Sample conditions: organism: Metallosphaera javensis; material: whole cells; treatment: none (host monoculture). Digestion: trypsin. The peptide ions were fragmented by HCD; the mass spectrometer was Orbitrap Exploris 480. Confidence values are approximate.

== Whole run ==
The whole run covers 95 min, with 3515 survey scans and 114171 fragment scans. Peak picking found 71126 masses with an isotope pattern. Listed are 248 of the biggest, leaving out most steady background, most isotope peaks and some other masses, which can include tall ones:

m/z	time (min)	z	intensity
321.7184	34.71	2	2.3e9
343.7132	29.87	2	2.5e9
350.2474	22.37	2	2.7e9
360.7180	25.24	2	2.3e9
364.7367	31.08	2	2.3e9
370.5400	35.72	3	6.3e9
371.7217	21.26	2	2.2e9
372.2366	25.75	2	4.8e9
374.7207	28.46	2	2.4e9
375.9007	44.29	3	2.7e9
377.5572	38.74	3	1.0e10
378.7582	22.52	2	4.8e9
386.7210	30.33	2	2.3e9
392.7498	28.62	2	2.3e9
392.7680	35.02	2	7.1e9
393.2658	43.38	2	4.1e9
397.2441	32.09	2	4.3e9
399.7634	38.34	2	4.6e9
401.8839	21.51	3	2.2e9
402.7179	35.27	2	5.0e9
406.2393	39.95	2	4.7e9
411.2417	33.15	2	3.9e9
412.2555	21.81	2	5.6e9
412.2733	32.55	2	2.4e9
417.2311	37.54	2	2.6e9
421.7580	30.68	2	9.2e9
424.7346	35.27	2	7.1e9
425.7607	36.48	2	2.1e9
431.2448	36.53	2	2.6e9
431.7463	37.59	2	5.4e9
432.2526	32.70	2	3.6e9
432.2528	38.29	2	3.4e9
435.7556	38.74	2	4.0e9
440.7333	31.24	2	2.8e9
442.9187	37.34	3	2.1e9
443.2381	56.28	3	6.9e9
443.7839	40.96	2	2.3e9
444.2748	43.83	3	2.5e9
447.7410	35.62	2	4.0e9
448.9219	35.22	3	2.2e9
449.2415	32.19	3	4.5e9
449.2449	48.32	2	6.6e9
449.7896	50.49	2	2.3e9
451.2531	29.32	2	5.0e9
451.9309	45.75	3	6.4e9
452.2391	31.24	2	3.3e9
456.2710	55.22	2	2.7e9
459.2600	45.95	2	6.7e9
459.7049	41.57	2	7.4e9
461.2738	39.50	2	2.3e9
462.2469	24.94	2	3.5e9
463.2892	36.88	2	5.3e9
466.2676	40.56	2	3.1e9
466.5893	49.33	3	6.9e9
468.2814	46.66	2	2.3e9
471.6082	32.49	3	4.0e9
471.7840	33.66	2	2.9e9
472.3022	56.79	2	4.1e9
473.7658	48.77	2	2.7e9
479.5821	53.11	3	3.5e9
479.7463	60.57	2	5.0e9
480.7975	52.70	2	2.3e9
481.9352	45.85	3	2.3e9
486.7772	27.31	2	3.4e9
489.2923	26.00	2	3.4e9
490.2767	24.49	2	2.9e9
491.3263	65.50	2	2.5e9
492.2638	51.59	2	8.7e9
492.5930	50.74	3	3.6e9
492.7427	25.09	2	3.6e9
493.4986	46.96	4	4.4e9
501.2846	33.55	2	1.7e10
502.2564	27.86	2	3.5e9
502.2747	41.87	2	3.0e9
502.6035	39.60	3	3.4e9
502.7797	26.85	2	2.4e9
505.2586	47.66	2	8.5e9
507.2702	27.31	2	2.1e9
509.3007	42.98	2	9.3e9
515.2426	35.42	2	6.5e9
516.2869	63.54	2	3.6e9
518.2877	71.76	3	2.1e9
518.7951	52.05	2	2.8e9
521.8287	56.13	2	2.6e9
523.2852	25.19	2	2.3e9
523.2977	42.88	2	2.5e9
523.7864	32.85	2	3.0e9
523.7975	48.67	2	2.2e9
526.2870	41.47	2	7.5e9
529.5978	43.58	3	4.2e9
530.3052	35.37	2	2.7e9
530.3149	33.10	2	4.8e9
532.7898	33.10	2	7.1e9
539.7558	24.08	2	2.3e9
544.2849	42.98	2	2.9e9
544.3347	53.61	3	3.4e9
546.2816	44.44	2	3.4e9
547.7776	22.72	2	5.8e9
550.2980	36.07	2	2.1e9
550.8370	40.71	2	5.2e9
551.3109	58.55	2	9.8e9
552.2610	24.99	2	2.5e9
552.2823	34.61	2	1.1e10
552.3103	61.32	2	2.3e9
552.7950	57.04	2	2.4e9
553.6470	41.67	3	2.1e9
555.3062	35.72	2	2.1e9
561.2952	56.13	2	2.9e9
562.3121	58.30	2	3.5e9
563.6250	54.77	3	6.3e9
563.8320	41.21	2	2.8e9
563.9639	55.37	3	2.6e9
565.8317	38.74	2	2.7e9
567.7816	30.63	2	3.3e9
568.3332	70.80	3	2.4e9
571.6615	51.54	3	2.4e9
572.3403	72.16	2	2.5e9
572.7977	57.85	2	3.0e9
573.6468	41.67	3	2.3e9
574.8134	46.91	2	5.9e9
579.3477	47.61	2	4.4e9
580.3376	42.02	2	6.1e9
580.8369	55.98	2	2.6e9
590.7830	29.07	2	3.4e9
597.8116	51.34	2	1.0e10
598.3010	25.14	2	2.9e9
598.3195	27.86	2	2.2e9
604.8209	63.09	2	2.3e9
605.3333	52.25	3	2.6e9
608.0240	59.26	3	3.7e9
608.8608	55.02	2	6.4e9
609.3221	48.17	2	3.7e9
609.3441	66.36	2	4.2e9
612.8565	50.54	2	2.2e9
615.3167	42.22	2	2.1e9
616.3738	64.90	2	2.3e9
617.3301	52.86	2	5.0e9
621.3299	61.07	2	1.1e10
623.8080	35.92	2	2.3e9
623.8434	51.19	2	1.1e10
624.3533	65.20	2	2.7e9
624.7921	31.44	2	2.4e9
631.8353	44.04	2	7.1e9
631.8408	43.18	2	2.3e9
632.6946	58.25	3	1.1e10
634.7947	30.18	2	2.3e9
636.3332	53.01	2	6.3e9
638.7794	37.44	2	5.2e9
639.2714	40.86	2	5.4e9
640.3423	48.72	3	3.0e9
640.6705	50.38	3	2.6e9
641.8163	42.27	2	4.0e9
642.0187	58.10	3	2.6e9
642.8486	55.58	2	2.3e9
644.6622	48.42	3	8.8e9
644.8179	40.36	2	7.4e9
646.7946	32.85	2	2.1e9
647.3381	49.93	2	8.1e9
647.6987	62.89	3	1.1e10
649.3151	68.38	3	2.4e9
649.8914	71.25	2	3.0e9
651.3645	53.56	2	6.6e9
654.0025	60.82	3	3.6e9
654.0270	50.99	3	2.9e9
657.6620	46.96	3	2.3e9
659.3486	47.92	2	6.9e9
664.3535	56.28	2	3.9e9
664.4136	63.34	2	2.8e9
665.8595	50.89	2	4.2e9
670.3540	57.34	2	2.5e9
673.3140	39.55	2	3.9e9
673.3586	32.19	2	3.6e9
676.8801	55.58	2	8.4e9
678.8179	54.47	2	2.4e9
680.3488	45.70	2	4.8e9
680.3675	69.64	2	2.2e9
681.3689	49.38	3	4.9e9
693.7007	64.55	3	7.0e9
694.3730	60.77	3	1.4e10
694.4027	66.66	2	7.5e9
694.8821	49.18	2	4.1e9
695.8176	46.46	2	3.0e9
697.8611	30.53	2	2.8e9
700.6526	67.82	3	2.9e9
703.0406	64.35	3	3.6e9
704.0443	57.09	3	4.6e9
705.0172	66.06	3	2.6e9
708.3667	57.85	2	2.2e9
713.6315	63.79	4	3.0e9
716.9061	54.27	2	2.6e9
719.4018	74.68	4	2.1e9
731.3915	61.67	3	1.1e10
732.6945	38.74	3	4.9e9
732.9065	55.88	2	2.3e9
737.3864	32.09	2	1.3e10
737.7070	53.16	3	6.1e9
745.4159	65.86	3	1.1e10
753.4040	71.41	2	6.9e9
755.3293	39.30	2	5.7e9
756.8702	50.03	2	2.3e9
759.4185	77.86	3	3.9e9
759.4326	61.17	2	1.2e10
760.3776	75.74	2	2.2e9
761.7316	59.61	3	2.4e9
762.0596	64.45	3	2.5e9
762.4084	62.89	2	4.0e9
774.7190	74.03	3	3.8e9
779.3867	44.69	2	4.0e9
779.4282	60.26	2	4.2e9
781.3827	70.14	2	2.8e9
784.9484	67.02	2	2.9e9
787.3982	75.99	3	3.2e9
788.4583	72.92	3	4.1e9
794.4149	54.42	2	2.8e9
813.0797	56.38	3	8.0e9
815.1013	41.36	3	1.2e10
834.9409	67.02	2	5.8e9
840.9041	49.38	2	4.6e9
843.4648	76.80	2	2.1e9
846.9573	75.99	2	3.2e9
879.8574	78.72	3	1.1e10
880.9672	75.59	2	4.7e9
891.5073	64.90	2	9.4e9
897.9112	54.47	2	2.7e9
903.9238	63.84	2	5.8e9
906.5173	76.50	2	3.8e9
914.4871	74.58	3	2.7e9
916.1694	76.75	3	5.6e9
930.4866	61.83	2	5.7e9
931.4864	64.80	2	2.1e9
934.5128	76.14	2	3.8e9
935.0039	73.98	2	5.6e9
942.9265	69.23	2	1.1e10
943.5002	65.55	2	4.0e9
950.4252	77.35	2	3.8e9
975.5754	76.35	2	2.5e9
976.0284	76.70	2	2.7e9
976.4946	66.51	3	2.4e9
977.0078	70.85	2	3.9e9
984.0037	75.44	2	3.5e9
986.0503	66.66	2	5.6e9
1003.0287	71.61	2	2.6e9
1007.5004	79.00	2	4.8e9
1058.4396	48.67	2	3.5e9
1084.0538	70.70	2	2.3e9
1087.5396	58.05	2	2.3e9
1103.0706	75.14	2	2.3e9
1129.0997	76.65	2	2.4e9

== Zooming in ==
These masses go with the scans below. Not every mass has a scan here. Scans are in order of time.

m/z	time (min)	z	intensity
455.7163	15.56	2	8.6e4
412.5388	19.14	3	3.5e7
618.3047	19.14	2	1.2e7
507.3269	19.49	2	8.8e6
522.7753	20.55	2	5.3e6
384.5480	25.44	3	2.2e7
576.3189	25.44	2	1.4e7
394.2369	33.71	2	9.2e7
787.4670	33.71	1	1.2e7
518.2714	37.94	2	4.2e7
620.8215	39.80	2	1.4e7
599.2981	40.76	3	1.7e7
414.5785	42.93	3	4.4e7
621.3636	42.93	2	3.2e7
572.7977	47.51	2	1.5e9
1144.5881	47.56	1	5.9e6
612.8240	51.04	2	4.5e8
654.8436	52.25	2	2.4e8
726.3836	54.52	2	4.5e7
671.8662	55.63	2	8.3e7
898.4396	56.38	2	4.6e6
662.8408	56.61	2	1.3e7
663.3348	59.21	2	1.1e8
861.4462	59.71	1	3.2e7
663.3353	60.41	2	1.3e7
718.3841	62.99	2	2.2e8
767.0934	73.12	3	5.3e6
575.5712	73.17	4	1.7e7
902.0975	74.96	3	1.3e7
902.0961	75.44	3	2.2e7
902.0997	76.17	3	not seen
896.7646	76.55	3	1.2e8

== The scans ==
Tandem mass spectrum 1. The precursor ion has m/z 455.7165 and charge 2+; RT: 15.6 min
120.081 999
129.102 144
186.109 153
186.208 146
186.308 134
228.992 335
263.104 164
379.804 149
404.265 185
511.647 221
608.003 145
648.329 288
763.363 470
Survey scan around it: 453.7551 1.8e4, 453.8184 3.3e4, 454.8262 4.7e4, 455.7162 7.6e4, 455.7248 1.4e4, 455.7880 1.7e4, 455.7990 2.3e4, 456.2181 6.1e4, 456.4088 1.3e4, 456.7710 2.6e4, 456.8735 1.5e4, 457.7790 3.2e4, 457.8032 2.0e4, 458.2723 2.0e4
Sequence: FDEDKTR - 65%; alternatively none of these - 35%
Marked peaks:
- 404.265: y3
- 648.329: y5
- 763.363: y6
- 263.104: b2
- 120.081: F immonium

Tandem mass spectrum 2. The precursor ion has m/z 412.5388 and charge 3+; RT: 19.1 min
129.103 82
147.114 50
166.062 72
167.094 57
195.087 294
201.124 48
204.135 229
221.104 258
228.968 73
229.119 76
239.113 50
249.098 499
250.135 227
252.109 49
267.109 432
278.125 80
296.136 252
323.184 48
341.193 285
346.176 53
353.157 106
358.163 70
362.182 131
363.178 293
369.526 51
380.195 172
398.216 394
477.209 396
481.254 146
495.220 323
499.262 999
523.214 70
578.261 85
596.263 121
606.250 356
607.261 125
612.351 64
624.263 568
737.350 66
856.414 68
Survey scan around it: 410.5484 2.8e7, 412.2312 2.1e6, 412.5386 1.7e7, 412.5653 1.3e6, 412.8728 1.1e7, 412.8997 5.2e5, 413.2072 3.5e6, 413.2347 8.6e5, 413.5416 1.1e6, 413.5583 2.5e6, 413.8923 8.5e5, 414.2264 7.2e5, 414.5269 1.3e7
Sequence: EHLDEITGHGK - 99%
Marked peaks:
- 147.114: y1
- 204.135: y2
- 341.193: y3
- 398.216: y4
- 499.262: y5
- 250.135: y5(2+)
- 612.351: y6
- 856.414: y8
- 369.526: y10(3+)
- 267.109: b2
- 380.195: b3
- 495.220: b4
- 624.263: b5
- 737.350: b6
- 129.103: y1-H2O
- 323.184: y3-H2O
- 481.254: y5-H2O
- 249.098: b2-H2O
- 362.182: b3-H2O
- 477.209: b4-H2O
- 606.250: b5-H2O
- 239.113: a2
- 596.263: a5
- 167.094: int(GH-CO)
- 195.087: int(GH)
- 201.124: int(LD-CO)
- 229.119: int(LD)
- 252.109: int(GHG)
- 278.125: int(TGH-H2O)
- 296.136: int(TGH)
- 353.157: int(TGHG)
- 358.163: int(LDE)

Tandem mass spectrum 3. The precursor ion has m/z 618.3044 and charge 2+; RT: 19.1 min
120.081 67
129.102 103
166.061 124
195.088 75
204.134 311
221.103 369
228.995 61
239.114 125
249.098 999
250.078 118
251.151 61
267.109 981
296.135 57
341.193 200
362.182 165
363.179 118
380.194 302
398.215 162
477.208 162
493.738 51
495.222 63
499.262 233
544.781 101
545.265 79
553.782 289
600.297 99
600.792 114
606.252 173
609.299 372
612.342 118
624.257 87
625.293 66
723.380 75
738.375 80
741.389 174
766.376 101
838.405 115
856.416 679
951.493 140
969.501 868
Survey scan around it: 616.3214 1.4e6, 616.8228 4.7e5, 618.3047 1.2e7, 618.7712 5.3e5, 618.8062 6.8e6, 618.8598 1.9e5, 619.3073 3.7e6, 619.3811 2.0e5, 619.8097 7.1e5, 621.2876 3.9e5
Same neutral mass as scan 2, in a different charge state and at about the same time. The peaks in common include scan 2's b4, b5, y2, y3, y4, y5, y6 and y8.
Sequence: EHLDEITGHGK - 99%
Marked peaks:
- 204.134: y2
- 341.193: y3
- 398.215: y4
- 499.262: y5
- 612.342: y6
- 741.389: y7
- 856.416: y8
- 969.501: y9
- 553.782: y10(2+)
- 267.109: b2
- 380.194: b3
- 495.222: b4
- 624.257: b5
- 129.102: y1-H2O
- 723.380: y7-H2O
- 951.493: y9-H2O
- 544.781: y10-H2O(2+)
- 545.265: y10-NH3(2+)
- 249.098: b2-H2O
- 362.182: b3-H2O
- 477.208: b4-H2O
- 606.252: b5-H2O
- 239.114: a2
- 609.299: p-H2O(2+)
- 195.088: int(GH)
- 251.151: int(HL)
- 296.135: int(TGH)

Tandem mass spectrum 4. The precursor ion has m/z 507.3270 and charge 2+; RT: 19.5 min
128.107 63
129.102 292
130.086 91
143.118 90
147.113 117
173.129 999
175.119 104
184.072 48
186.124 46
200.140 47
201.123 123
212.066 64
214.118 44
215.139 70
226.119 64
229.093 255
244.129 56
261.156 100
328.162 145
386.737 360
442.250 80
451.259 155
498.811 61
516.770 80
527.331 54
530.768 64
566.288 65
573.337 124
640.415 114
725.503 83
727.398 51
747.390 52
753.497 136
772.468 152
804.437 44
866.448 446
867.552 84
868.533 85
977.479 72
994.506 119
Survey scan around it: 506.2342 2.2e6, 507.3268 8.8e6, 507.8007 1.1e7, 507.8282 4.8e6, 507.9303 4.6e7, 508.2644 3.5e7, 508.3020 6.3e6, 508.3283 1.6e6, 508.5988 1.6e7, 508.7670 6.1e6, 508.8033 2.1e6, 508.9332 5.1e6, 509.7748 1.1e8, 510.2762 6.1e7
Sequence: KRLEILNK - 80%; alternatively none of these - 20%
Marked peaks:
- 147.113: y1
- 261.156: y2
- 527.331: b4
- 640.415: b5
- 753.497: b6
- 129.102: y1-H2O
- 130.086: y1-NH3
- 244.129: y2-NH3
- 868.533: y7-NH3
- 725.503: a6
- 498.811: p-NH3(2+)

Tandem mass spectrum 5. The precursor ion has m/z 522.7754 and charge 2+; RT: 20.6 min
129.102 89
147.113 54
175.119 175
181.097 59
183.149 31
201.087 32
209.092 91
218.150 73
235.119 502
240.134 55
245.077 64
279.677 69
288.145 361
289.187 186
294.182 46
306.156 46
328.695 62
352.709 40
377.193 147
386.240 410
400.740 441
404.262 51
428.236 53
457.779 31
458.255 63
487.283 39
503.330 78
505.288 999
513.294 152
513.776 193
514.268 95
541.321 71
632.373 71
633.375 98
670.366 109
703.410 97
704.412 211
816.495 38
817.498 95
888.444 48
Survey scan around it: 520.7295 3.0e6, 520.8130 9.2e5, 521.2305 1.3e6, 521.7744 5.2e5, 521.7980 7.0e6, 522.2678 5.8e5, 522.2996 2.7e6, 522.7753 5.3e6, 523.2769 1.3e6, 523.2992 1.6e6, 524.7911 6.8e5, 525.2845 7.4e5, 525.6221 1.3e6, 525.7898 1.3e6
Sequence: EDIEINRR - 98%
Marked peaks:
- 175.119: y1
- 279.677: y4(2+)
- 400.740: y6(2+)
- 458.255: y7(2+)
- 245.077: b2
- 428.236: y3-NH3
- 541.321: y4-NH3
- 670.366: y5-NH3
- 513.776: p-H2O(2+)

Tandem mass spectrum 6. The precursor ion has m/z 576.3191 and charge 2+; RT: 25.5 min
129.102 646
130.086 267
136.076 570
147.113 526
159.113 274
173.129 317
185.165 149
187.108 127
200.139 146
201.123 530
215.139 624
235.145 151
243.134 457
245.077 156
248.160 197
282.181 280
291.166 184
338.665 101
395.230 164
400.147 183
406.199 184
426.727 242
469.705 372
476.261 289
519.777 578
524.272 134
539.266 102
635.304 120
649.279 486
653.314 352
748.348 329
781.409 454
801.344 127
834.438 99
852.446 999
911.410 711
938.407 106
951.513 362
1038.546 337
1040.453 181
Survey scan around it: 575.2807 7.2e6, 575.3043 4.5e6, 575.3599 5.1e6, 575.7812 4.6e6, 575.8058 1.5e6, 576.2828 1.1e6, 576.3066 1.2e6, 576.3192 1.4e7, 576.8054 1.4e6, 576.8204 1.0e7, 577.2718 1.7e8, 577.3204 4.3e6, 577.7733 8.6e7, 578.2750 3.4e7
Sequence: LSVAKEEFTK - 99%
Marked peaks:
- 147.113: y1
- 248.160: y2
- 395.230: y3
- 524.272: y4
- 653.314: y5
- 781.409: y6
- 852.446: y7
- 426.727: y7(2+)
- 951.513: y8
- 476.261: y8(2+)
- 1038.546: y9
- 519.777: y9(2+)
- 201.123: b2
- 129.102: y1-H2O
- 130.086: y1-NH3
- 635.304: y5-H2O
- 834.438: y7-H2O
- 282.181: b3-H2O
- 173.129: a2
- 159.113: int(SV-CO)
- 187.108: int(SV)
- 200.139: int(AK)

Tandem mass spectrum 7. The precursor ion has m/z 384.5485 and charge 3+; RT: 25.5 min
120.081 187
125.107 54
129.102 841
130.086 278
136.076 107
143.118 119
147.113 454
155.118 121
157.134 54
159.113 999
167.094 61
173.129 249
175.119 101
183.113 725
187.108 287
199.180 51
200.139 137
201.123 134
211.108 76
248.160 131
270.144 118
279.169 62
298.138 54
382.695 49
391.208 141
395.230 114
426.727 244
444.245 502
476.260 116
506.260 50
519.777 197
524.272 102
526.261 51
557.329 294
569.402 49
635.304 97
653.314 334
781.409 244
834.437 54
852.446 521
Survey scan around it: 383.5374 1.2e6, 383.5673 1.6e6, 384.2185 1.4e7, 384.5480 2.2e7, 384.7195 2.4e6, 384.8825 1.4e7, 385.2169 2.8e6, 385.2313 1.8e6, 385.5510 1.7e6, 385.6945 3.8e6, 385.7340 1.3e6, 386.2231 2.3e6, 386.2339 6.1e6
Same neutral mass as scan 6, at another charge and at about the same time. Shared peaks include that scan's y3, y4, y5, y6, y7, y7(2+), y8(2+) and y9(2+).
Sequence: LSVAKEEFTK - 99%
Marked peaks:
- 147.113: y1
- 248.160: y2
- 395.230: y3
- 524.272: y4
- 653.314: y5
- 781.409: y6
- 391.208: y6(2+)
- 852.446: y7
- 426.727: y7(2+)
- 476.260: y8(2+)
- 519.777: y9(2+)
- 201.123: b2
- 129.102: y1-H2O
- 130.086: y1-NH3
- 506.260: y4-H2O
- 635.304: y5-H2O
- 382.695: y6-NH3(2+)
- 834.437: y7-H2O
- 183.113: b2-H2O
- 173.129: a2
- 159.113: int(SV-CO)
- 187.108: int(SV)
- 200.139: int(AK)
- 120.081: F immonium

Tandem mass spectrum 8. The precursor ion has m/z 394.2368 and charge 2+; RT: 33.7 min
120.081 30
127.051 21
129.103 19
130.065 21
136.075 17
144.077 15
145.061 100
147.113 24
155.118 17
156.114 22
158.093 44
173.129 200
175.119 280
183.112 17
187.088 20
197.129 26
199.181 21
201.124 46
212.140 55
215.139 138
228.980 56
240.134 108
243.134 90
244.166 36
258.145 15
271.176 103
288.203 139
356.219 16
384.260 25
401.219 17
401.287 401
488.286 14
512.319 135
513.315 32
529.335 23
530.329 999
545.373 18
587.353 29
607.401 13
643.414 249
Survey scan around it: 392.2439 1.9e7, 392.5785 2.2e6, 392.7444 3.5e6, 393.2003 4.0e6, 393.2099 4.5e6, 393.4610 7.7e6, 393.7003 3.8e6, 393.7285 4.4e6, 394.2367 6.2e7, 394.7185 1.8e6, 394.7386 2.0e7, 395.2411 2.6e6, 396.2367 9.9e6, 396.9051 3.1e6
Sequence: GSIEILR - 90%
Marked peaks:
- 175.119: y1
- 288.203: y2
- 401.287: y3
- 530.329: y4
- 643.414: y5
- 145.061: b2
- 258.145: b3
- 158.093: y1-NH3
- 271.176: y2-NH3
- 384.260: y3-NH3
- 512.319: y4-H2O
- 127.051: b2-H2O
- 240.134: b3-H2O
- 173.129: int(SI-CO)
- 183.112: int(SI-H2O)
- 201.124: int(SI)
- 215.139: int(IE-CO)
- 243.134: int(IE)
- 356.219: int(IEI)

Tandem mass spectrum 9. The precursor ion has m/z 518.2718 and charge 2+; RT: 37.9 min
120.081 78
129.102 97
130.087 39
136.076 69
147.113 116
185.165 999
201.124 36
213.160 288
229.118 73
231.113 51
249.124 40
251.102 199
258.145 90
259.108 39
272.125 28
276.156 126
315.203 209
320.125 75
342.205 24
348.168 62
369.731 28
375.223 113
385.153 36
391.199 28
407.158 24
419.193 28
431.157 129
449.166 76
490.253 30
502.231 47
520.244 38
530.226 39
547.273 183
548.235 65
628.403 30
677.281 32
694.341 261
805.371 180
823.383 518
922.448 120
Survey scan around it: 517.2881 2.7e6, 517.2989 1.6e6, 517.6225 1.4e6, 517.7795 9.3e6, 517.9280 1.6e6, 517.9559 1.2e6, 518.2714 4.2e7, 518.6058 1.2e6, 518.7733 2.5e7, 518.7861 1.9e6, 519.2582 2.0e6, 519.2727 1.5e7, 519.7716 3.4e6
Sequence: LVEFGDVEK - 99%
Marked peaks:
- 147.113: y1
- 276.156: y2
- 375.223: y3
- 490.253: y4
- 547.273: y5
- 694.341: y6
- 823.383: y7
- 922.448: y8
- 213.160: b2
- 342.205: b3
- 129.102: y1-H2O
- 130.087: y1-NH3
- 258.145: y2-H2O
- 805.371: y7-H2O
- 185.165: a2
- 201.124: int(VE-CO)
- 229.118: int(VE)
- 272.125: int(GDV)
- 320.125: int(FGD)
- 419.193: int(FGDV)
- 449.166: int(EFGD)
- 120.081: F immonium

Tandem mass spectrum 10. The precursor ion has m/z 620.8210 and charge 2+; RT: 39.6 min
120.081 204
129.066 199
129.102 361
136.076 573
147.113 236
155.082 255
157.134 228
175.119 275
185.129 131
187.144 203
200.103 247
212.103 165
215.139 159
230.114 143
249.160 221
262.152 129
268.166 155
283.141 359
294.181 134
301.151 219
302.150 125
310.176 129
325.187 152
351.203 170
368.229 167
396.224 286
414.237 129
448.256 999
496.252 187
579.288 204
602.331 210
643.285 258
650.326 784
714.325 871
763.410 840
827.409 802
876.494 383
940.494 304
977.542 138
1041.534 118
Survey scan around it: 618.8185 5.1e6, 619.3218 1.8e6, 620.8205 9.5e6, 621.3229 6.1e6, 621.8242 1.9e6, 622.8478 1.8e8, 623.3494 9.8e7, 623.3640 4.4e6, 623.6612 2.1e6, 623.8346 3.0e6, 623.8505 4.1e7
Sequence: AGATLLAM(diox)AYAR - 85%; alternatively none of these - 15%
Marked peaks:
- 175.119: y1
- 643.285: y5
- 714.325: y6
- 827.409: y7
- 940.494: y8
- 1041.534: y9
- 129.066: b2
- 200.103: b3
- 301.151: b4
- 414.237: b5
- 283.141: b4-H2O
- 396.224: b5-H2O
- 212.103: int(GAT-H2O)
- 230.114: int(GAT)
- 136.076: Y immonium

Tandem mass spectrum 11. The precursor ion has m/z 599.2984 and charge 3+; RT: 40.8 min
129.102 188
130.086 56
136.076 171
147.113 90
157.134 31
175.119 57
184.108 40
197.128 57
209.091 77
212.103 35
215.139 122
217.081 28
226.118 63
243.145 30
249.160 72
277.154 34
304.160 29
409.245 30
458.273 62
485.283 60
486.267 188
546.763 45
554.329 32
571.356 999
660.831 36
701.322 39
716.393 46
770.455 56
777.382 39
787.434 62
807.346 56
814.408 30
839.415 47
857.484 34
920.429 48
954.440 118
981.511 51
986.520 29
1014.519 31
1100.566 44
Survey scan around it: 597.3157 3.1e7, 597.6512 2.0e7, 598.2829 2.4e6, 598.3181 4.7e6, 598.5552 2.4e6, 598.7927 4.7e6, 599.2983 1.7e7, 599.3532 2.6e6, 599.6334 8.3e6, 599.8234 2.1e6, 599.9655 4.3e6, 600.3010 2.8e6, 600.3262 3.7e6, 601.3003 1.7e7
Sequence: EISEQDLGHAALVEER - 90%
Marked peaks:
- 175.119: y1
- 304.160: y2
- 716.393: y6
- 787.434: y7
- 981.511: y9
- 777.382: y14(2+)
- 660.831: y12-NH3(2+)
- 215.139: a2

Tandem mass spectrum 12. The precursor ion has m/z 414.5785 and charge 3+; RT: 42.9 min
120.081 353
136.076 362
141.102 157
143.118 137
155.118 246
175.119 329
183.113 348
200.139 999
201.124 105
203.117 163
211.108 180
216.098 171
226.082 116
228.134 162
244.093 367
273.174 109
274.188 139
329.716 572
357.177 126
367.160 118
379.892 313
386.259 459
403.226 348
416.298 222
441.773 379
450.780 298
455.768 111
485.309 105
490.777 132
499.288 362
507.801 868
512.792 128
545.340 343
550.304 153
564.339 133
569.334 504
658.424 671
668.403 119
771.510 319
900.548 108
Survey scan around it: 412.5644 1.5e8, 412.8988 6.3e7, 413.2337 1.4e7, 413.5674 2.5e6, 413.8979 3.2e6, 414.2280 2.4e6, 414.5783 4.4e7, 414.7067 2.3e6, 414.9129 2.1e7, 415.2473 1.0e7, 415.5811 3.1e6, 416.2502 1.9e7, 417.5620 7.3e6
Sequence: NLNEILEK(me)VR - 90%
Marked peaks:
- 175.119: y1
- 274.188: y2
- 416.298: y3
- 545.340: y4
- 273.174: y4(2+)
- 658.424: y5
- 329.716: y5(2+)
- 771.510: y6
- 386.259: y6(2+)
- 900.548: y7
- 450.780: y7(2+)
- 507.801: y8(2+)
- 564.339: y9(2+)
- 228.134: b2
- 441.773: y7-H2O(2+)
- 499.288: y8-NH3(2+)
- 211.108: b2-NH3
- 200.139: a2
- 216.098: int(NE-CO)
- 226.082: int(NE-H2O)
- 244.093: int(NE)
- 357.177: int(LNE)

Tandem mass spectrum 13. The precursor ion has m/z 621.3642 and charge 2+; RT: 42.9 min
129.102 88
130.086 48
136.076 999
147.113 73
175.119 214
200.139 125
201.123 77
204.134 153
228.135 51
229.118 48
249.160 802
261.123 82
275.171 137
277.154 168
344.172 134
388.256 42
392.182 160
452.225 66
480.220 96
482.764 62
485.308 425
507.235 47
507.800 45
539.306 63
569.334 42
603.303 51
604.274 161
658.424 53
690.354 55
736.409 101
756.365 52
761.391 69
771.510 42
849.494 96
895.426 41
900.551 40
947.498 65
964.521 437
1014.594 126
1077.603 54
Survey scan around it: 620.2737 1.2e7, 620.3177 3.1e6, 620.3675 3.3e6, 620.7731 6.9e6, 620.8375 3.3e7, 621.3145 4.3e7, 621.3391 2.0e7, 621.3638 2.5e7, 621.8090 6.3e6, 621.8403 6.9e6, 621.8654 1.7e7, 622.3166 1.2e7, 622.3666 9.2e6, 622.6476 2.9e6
Sequence: NLNEILEK(me)VR - 30%; alternatively NLNEILE(me)KVR - 10%; alternatively none of these - 60%
These differ only in where the modification sits.
Marked peaks, assuming the first:
- 175.119: y1
- 658.424: y5
- 771.510: y6
- 900.551: y7
- 1014.594: y8
- 507.800: y8(2+)
- 228.135: b2
- 200.139: a2

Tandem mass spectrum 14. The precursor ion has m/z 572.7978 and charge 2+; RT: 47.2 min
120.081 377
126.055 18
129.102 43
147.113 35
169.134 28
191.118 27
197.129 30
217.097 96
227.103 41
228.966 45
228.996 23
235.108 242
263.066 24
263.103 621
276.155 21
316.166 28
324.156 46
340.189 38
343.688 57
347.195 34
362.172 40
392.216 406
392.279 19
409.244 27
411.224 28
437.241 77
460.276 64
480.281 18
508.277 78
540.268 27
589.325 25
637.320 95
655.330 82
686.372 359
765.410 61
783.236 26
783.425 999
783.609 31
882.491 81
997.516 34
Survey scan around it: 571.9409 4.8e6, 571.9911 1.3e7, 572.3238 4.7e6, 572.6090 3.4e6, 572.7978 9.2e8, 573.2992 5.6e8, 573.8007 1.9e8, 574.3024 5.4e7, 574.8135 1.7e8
Sequence: FDVPPELAEK - 99%
Marked peaks:
- 147.113: y1
- 276.155: y2
- 347.195: y3
- 460.276: y4
- 589.325: y5
- 686.372: y6
- 343.688: y6(2+)
- 783.425: y7
- 392.216: y7(2+)
- 882.491: y8
- 997.516: y9
- 263.103: b2
- 362.172: b3
- 129.102: y1-H2O
- 765.410: y7-H2O
- 235.108: a2
- 169.134: int(VP-CO)
- 197.129: int(VP)
- 227.103: int(PE)
- 324.156: int(PPE)
- 340.189: int(PEL)
- 411.224: int(PELA)
- 437.241: int(PPEL)
- 508.277: int(PPELA)
- 540.268: int(PELAE)
- 637.320: int(PPELAE)
- 120.081: F immonium

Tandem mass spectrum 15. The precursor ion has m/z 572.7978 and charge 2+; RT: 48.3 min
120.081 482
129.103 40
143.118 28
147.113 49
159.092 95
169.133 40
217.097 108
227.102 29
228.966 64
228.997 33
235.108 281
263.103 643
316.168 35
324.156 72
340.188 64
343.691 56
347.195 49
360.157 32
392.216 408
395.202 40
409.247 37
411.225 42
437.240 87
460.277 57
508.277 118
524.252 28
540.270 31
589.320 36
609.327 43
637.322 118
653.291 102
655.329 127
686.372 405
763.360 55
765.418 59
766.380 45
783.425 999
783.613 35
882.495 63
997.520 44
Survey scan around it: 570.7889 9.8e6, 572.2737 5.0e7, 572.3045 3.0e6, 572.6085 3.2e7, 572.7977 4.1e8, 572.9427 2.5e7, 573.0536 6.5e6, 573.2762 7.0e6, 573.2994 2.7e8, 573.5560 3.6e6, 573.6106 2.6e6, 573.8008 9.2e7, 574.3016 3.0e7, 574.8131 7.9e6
Same precursor as scan 14. Recurring here: scan 14's y4, y5, y6, y6(2+), y7, y7(2+), y8 and y9.
Sequence: FDVPPELAEK - 99%
Marked peaks:
- 147.113: y1
- 347.195: y3
- 460.277: y4
- 589.320: y5
- 686.372: y6
- 343.691: y6(2+)
- 783.425: y7
- 392.216: y7(2+)
- 882.495: y8
- 997.520: y9
- 263.103: b2
- 129.103: y1-H2O
- 765.418: y7-H2O
- 235.108: a2
- 227.102: int(PE)
- 324.156: int(PPE)
- 340.188: int(PEL)
- 411.225: int(PELA)
- 437.240: int(PPEL)
- 508.277: int(PPELA)
- 540.270: int(PELAE)
- 637.322: int(PPELAE)
- 120.081: F immonium

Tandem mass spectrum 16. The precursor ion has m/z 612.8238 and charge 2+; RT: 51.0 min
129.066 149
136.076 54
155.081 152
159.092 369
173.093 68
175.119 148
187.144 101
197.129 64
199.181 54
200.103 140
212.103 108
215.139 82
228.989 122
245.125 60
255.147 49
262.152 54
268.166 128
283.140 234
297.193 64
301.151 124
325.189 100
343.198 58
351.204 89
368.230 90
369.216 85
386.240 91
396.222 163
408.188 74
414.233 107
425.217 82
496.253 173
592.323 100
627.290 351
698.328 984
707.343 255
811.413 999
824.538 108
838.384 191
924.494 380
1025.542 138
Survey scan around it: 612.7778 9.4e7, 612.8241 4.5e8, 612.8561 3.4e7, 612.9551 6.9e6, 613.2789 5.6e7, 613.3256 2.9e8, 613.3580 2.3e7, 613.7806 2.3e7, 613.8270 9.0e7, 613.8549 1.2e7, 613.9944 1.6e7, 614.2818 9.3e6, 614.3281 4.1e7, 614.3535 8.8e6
Against scan 10, the neutral mass is about 15.99 Da lighter. Recurring here: scan 10's b2, b3, b4, b5 and y1. Moved by the same mass: scan 10's y5 to 627.290, y6 to 698.328, y7 to 811.413, y8 to 924.494, y9 to 1025.542.
Sequence: AGATLLAM(ox)AYAR - 99%
Marked peaks:
- 175.119: y1
- 627.290: y5
- 698.328: y6
- 811.413: y7
- 924.494: y8
- 1025.542: y9
- 129.066: b2
- 200.103: b3
- 301.151: b4
- 414.233: b5
- 283.140: b4-H2O
- 396.222: b5-H2O
- 386.240: a5
- 155.081: int(AT-H2O)
- 173.093: int(AT)
- 187.144: int(TL-CO)
- 197.129: int(TL-H2O)
- 215.139: int(TL)
- 343.198: int(GATL)
- 136.076: Y immonium

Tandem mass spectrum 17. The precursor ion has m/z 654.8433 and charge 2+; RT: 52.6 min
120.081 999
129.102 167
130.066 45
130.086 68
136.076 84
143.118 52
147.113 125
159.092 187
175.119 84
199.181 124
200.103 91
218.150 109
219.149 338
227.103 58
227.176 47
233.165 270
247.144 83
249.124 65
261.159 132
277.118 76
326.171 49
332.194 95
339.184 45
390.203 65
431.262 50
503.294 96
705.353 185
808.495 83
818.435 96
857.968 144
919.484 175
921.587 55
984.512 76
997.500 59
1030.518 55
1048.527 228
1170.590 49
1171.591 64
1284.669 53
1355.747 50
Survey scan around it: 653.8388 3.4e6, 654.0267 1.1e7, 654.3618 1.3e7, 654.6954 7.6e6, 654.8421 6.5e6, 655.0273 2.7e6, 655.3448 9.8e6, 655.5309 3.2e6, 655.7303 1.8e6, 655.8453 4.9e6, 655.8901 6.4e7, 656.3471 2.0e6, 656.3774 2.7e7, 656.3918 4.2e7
Sequence: FLETLSDISQR - 99%
Marked peaks:
- 175.119: y1
- 503.294: y4
- 705.353: y6
- 818.435: y7
- 1048.527: y9
- 261.159: b2
- 390.203: b3
- 919.484: b8
- 1030.518: y9-H2O
- 233.165: a2
- 120.081: F immonium

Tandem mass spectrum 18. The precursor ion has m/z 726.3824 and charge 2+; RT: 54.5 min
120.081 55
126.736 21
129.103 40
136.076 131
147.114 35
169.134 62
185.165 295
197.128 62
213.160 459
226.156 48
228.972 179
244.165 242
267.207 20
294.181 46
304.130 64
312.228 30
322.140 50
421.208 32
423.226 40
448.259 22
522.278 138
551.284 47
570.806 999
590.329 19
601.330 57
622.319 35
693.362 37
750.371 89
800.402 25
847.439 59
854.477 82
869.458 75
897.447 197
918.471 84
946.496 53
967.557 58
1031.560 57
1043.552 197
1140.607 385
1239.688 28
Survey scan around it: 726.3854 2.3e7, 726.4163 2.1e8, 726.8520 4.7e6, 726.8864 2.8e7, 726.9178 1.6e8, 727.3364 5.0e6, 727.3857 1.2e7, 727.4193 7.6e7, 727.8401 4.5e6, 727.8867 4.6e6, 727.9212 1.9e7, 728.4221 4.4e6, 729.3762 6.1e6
Sequence: ASYVLGIM(ox)PESLR - 90%
Marked peaks:
- 601.330: y5
- 918.471: y8
- 1031.560: y9
- 322.140: b3
- 421.208: b4
- 854.477: y8-CH4SO
- 967.557: y9-CH4SO
- 304.130: b3-H2O
- 136.076: Y immonium

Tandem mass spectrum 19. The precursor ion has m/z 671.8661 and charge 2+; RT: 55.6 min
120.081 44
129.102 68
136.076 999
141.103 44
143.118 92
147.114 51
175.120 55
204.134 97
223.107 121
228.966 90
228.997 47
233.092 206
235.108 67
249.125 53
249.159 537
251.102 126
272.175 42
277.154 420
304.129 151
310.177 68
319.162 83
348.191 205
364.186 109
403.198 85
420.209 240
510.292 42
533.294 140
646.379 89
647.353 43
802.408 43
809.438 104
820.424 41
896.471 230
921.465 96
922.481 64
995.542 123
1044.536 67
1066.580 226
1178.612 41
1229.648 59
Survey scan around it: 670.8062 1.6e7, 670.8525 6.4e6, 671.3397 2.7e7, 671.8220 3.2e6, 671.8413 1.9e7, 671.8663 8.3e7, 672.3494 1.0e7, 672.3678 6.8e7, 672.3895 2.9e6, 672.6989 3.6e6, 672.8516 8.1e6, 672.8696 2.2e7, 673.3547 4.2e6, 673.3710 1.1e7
Sequence: IYAVSYIITDGK - 99%
Marked peaks:
- 147.114: y1
- 204.134: y2
- 319.162: y3
- 420.209: y4
- 533.294: y5
- 646.379: y6
- 809.438: y7
- 896.471: y8
- 995.542: y9
- 1066.580: y10
- 1229.648: y11
- 277.154: b2
- 348.191: b3
- 129.102: y1-H2O
- 1178.612: b11-H2O
- 249.159: a2
- 223.107: int(SY-CO)
- 233.092: int(SY-H2O)
- 235.108: int(YA)
- 251.102: int(SY)
- 364.186: int(SYI)
- 136.076: Y immonium

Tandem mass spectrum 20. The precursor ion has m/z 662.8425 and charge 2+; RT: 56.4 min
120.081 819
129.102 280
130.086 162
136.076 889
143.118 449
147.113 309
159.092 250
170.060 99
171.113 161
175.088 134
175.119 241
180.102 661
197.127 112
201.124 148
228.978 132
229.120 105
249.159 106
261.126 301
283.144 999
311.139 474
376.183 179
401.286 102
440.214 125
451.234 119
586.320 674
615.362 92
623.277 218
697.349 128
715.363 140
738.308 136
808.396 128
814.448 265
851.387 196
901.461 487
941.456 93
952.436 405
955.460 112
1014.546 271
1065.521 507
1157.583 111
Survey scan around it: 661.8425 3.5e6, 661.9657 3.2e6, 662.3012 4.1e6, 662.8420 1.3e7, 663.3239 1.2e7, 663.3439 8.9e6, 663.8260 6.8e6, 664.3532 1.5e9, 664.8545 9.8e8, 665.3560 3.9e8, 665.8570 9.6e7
Sequence: FYISVEPLNDK - 50%; alternatively FYLSVEPLNDK - 50%
Leucine and isoleucine cannot be told apart here.
Marked peaks, assuming the first:
- 147.113: y1
- 376.183: y3
- 586.320: y5
- 715.363: y6
- 901.461: y8
- 451.234: y8(2+)
- 1014.546: y9
- 311.139: b2
- 129.102: y1-H2O
- 130.086: y1-NH3
- 697.349: y6-H2O
- 283.144: a2
- 201.124: int(IS)
- 229.120: int(VE)
- 440.214: int(PLND)
- 120.081: F immonium
- 136.076: Y immonium

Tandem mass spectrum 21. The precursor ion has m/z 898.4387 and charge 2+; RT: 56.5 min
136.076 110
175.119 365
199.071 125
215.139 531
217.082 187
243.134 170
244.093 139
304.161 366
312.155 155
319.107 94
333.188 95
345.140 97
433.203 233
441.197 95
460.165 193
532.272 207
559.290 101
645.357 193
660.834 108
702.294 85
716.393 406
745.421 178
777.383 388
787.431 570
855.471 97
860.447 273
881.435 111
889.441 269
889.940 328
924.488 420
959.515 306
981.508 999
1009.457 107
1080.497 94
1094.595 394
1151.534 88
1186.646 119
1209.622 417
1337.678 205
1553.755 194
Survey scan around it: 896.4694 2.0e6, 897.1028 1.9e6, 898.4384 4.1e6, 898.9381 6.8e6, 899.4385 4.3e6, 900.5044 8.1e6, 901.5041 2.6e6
The same neutral mass as scan 11, in a different charge state, but 16 min later. Recurring here: that scan's y1, y2, y6, y7, y9 and y14(2+).
Sequence: EISEQDLGHAALVEER - 90%
Marked peaks:
- 175.119: y1
- 304.161: y2
- 433.203: y3
- 532.272: y4
- 645.357: y5
- 716.393: y6
- 787.431: y7
- 924.488: y8
- 981.508: y9
- 1094.595: y10
- 1209.622: y11
- 1337.678: y12
- 1553.755: y14
- 777.383: y14(2+)
- 243.134: b2
- 702.294: b6
- 1009.457: b9
- 1080.497: b10
- 1151.534: b11
- 660.834: y12-NH3(2+)
- 312.155: b3-H2O
- 441.197: b4-H2O
- 215.139: a2
- 889.441: p-H2O(2+)
- 199.071: int(SE-H2O)
- 217.082: int(SE)
- 244.093: int(QD)
- 345.140: int(SEQ)
- 460.165: int(SEQD)
- 889.940: p-H2O(2+)+i

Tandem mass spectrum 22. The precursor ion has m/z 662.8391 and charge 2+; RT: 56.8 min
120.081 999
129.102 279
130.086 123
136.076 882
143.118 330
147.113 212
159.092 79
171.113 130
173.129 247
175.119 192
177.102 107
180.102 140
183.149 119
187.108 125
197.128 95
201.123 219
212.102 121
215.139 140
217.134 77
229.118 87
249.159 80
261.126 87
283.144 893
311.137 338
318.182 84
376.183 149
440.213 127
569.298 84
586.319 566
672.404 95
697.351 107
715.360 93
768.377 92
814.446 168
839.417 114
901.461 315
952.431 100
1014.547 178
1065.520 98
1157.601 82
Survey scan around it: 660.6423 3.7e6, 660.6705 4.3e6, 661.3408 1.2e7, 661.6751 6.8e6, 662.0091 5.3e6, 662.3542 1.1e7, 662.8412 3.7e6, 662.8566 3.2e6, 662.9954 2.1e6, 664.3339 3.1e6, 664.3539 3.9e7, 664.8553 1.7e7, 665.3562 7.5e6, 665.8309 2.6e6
Sequence: FYISVEPLNDK - 45%; alternatively FYLSVEPLNDK - 45%
Leucine and isoleucine cannot be told apart here.
Marked peaks, assuming the first:
- 147.113: y1
- 376.183: y3
- 586.319: y5
- 715.360: y6
- 901.461: y8
- 1014.547: y9
- 311.137: b2
- 129.102: y1-H2O
- 130.086: y1-NH3
- 569.298: y5-NH3
- 697.351: y6-H2O
- 283.144: a2
- 173.129: int(IS-CO)
- 187.108: int(SV)
- 201.123: int(IS)
- 229.118: int(VE)
- 440.213: int(PLND)
- 120.081: F immonium
- 136.076: Y immonium

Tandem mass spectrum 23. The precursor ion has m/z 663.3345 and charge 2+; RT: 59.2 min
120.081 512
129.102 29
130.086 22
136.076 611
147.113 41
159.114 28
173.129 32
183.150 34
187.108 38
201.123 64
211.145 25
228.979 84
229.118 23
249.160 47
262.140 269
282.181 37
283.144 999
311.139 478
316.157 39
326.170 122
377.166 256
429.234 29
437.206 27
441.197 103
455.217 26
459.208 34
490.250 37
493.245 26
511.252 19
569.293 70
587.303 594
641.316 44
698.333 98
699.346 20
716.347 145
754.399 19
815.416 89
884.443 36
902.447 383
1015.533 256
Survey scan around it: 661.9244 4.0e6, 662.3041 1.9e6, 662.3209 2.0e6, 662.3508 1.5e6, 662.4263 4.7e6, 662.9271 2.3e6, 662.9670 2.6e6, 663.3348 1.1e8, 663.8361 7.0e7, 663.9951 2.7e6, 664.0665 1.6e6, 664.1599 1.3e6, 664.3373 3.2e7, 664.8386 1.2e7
Sequence: FYISVEPLN(deam)DK - 50%; alternatively FYLSVEPLN(deam)DK - 50%
Leucine and isoleucine cannot be told apart here.
Marked peaks, assuming the first:
- 147.113: y1
- 262.140: y2
- 377.166: y3
- 490.250: y4
- 587.303: y5
- 716.347: y6
- 815.416: y7
- 902.447: y8
- 1015.533: y9
- 311.139: b2
- 511.252: b4
- 129.102: y1-H2O
- 130.086: y1-NH3
- 569.293: y5-H2O
- 698.333: y6-H2O
- 884.443: y8-H2O
- 493.245: b4-H2O
- 283.144: a2
- 159.114: int(SV-CO)
- 173.129: int(IS-CO)
- 183.150: int(PL-CO)
- 187.108: int(SV)
- 201.123: int(IS)
- 211.145: int(PL)
- 229.118: int(VE)
- 326.170: int(VEP)
- 429.234: int(ISVE)
- 441.197: int(PLN(deam)D)
- 455.217: int(EPLN(deam))
- 120.081: F immonium
- 136.076: Y immonium

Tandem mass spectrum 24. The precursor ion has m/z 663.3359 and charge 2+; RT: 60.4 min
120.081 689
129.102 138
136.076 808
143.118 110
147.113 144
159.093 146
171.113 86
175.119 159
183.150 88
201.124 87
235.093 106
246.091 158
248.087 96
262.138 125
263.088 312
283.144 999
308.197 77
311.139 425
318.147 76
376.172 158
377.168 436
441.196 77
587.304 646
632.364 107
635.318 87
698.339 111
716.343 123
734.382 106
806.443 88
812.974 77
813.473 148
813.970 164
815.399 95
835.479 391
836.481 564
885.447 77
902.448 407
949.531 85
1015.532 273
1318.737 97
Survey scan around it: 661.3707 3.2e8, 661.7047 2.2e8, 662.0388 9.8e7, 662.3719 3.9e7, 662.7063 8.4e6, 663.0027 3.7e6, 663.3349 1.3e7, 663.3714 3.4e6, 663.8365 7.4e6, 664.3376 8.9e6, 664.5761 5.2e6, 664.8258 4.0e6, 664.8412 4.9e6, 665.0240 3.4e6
Sequence: FYISVEPLN(deam)DK - 50%; alternatively FYLSVEPLN(deam)DK - 50%
Leucine and isoleucine cannot be told apart here.
Marked peaks, assuming the first:
- 147.113: y1
- 262.138: y2
- 377.168: y3
- 587.304: y5
- 716.343: y6
- 902.448: y8
- 1015.532: y9
- 311.139: b2
- 129.102: y1-H2O
- 698.339: y6-H2O
- 283.144: a2
- 201.124: int(IS)
- 441.196: int(PLN(deam)D)
- 120.081: F immonium
- 136.076: Y immonium

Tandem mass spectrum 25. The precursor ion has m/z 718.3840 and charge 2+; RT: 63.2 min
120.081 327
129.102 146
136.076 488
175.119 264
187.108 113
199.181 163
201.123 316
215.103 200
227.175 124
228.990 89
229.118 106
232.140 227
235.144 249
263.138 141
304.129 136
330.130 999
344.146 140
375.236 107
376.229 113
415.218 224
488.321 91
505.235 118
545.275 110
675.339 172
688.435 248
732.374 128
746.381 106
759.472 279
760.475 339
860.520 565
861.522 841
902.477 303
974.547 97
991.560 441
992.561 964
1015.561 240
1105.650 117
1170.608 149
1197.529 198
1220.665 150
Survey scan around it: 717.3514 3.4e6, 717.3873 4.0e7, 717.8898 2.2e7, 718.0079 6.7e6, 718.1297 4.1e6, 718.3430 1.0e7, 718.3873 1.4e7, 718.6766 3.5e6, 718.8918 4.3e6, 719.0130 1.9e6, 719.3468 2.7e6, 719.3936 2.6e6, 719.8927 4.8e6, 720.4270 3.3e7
Sequence: ASYVLGIMPESLR - 90%
Marked peaks:
- 175.119: y1
- 375.236: y3
- 732.374: y6
- 902.477: y8
- 1015.561: y9
- 304.129: b3-H2O
- 136.076: Y immonium

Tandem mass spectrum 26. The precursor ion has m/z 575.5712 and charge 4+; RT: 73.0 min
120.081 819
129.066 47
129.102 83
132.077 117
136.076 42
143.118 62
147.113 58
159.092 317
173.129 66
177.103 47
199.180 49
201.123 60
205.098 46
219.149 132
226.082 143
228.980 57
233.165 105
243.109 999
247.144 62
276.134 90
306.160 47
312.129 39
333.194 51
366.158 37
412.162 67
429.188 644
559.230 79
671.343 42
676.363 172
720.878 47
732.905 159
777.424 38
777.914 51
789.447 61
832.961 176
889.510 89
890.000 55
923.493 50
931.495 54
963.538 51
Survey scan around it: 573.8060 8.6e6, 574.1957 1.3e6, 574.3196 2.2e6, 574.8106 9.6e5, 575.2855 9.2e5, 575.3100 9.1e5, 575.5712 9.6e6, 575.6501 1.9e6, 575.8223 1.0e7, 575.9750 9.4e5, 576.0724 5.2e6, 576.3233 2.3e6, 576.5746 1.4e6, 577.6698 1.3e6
Sequence: AGFVFLSLITYRPPKEFWK - 99%
Marked peaks:
- 147.113: y1
- 333.194: y2
- 676.363: y10(2+)
- 732.905: y11(2+)
- 789.447: y12(2+)
- 832.961: y13(2+)
- 889.510: y14(2+)
- 129.066: b2
- 276.134: b3
- 129.102: y1-H2O
- 120.081: F immonium
- 136.076: Y immonium
- 159.092: W immonium

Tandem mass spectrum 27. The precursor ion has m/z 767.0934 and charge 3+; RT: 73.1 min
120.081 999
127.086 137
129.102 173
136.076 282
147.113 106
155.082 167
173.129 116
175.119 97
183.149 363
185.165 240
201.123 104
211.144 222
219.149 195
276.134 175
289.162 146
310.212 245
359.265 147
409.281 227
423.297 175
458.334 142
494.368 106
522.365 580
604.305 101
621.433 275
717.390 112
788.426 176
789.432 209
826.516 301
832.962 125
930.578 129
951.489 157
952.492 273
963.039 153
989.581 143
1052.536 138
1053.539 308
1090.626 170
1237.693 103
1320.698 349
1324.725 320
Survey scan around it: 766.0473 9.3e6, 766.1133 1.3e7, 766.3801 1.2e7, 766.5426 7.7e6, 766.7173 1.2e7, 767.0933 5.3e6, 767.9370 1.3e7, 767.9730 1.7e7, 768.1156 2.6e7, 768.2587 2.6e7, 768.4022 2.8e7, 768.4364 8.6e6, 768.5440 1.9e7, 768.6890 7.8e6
The same neutral mass as scan 26, at another charge and at about the same time. Shared peaks include scan 26's b3, y1 and y13(2+).
Sequence: AGFVFLSLITYRPPKEFWK - 90%
Marked peaks:
- 147.113: y1
- 832.962: y13(2+)
- 963.039: y15(2+)
- 276.134: b3
- 129.102: y1-H2O
- 120.081: F immonium
- 136.076: Y immonium

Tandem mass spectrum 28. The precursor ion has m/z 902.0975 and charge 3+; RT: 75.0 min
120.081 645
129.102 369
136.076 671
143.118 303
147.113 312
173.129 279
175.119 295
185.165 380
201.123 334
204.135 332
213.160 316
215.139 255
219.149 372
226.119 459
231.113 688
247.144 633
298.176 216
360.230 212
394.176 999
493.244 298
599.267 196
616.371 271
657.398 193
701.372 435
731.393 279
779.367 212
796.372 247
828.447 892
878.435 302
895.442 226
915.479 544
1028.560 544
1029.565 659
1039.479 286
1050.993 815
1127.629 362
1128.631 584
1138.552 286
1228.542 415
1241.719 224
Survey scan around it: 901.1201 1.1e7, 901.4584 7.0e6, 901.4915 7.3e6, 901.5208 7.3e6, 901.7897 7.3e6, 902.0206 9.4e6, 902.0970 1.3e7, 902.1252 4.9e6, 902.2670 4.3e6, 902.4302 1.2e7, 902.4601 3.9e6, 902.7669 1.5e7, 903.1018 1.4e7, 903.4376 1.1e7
Sequence: MYK(me)LMDVM(ox)ADPQLVDTMVSVMEK - 25%; alternatively MYKLMD(me)VM(ox)ADPQLVDTMVSVMEK - 15%; alternatively none of these - 60%
These differ only in where the modification sits.
Marked peaks, assuming the first:
- 147.113: y1
- 1039.479: y9
- 1138.552: y10
- 796.372: b6
- 895.442: b7
- 1228.542: b10
- 129.102: y1-H2O
- 136.076: Y immonium

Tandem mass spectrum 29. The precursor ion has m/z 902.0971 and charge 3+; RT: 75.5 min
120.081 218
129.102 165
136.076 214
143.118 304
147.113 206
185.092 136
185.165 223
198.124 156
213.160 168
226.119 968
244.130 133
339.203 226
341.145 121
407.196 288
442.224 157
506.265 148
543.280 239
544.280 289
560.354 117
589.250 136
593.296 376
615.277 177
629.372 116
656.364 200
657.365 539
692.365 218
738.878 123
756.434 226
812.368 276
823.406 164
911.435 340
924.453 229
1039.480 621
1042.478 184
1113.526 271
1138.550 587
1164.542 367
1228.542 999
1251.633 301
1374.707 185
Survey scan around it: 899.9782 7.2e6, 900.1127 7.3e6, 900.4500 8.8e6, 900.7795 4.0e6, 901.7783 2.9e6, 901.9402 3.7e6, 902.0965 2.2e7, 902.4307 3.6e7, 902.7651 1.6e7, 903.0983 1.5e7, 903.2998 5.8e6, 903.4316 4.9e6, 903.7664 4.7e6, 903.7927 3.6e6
Sequence: MYK(me)LM(ox)DVMADPQLVDTMVSVMEK - 40%; alternatively MYKLM(ox)D(me)VMADPQLVDTMVSVMEK - 25%; alternatively M(ox)YK(me)LMDVMADPQLVDTMVSVMEK - 20%; alternatively none of these - 15%
These differ only in where the modification sits.
Marked peaks, assuming the first:
- 147.113: y1
- 407.196: y3
- 506.265: y4
- 593.296: y5
- 692.365: y6
- 823.406: y7
- 924.453: y8
- 1039.480: y9
- 1138.550: y10
- 1251.633: y11
- 738.878: y13(2+)
- 812.368: b6
- 911.435: b7
- 1042.478: b8
- 1228.542: b10
- 129.102: y1-H2O
- 1164.542: b10-CH4SO
- 185.165: int(LV-CO)
- 198.124: int(PQ-CO)
- 213.160: int(LV)
- 226.119: int(PQ)
- 339.203: int(PQL)
- 341.145: int(DPQ)
- 136.076: Y immonium

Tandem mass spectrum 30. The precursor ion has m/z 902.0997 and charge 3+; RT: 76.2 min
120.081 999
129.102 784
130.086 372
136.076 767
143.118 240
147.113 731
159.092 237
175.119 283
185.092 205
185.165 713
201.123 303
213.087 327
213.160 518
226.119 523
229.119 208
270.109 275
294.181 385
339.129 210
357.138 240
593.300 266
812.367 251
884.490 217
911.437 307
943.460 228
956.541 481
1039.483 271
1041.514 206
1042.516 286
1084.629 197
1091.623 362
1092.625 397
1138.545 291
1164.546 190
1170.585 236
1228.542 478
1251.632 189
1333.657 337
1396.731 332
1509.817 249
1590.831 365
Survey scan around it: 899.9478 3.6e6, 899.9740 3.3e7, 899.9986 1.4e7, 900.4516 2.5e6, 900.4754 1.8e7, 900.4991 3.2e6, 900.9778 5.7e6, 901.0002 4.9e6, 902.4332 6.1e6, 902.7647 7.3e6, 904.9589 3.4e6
Sequence: MYK(me)LM(ox)DVMADPQLVDTMVSVMEK - 30%; alternatively none of these - 70%
Marked peaks:
- 147.113: y1
- 593.300: y5
- 1039.483: y9
- 1138.545: y10
- 1251.632: y11
- 812.367: b6
- 911.437: b7
- 1228.542: b10
- 129.102: y1-H2O
- 130.086: y1-NH3
- 1164.546: b10-CH4SO
- 136.076: Y immonium

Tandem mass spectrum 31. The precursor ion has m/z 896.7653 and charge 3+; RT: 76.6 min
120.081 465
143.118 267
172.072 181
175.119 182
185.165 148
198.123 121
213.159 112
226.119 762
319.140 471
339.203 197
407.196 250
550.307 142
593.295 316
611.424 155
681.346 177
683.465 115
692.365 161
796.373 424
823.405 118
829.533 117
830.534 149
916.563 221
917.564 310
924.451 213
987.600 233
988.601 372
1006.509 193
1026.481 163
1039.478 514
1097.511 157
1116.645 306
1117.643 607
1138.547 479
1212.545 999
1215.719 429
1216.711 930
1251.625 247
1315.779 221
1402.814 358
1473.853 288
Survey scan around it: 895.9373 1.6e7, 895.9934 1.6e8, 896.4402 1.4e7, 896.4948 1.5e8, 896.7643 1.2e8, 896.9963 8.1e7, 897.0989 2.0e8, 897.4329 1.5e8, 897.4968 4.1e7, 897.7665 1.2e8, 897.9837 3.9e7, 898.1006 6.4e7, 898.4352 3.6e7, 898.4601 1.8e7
Sequence: MYK(me)LMDVMADPQLVDTMVSVMEK - 85%; alternatively none of these - 15%
Marked peaks:
- 407.196: y3
- 593.295: y5
- 692.365: y6
- 823.405: y7
- 924.451: y8
- 1039.478: y9
- 1138.547: y10
- 1251.625: y11
- 550.307: b4
- 681.346: b5
- 796.373: b6
- 1026.481: b8
- 1097.511: b9
- 1212.545: b10
- 339.203: int(PQL)

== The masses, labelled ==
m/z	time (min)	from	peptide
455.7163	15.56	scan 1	FDEDKTR (uncertain)
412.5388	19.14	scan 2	EHLDEITGHGK
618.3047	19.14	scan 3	EHLDEITGHGK
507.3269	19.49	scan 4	KRLEILNK (uncertain)
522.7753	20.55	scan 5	EDIEINRR
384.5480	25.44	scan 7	LSVAKEEFTK
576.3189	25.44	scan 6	LSVAKEEFTK
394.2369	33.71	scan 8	GSIEILR
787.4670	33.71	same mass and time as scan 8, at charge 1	GSIEILR
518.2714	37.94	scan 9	LVEFGDVEK
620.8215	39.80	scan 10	AGATLLAM(diox)AYAR
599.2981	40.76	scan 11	EISEQDLGHAALVEER
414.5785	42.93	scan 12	NLNEILEK(me)VR
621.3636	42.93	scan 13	NLNEILEK(me)VR (only a guess)
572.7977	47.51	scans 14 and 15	FDVPPELAEK
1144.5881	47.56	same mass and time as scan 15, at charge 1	FDVPPELAEK
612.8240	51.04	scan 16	AGATLLAM(ox)AYAR
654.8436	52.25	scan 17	FLETLSDISQR
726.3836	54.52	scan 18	ASYVLGIM(ox)PESLR
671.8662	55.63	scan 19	IYAVSYIITDGK
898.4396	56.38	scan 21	EISEQDLGHAALVEER
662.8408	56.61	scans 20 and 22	FYISVEPLNDK (I or L uncertain)
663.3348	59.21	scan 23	FYISVEPLN(deam)DK (I or L uncertain)
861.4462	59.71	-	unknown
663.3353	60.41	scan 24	FYISVEPLN(deam)DK (I or L uncertain)
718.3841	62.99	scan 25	ASYVLGIMPESLR
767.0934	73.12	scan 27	AGFVFLSLITYRPPKEFWK
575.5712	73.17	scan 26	AGFVFLSLITYRPPKEFWK
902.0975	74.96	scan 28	MYK(me)LMDVM(ox)ADPQLVDTMVSVMEK (only a guess)
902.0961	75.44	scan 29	MYK(me)LM(ox)DVMADPQLVDTMVSVMEK (site uncertain)
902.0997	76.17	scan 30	MYK(me)LM(ox)DVMADPQLVDTMVSVMEK (only a guess)
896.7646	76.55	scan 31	MYK(me)LMDVMADPQLVDTMVSVMEK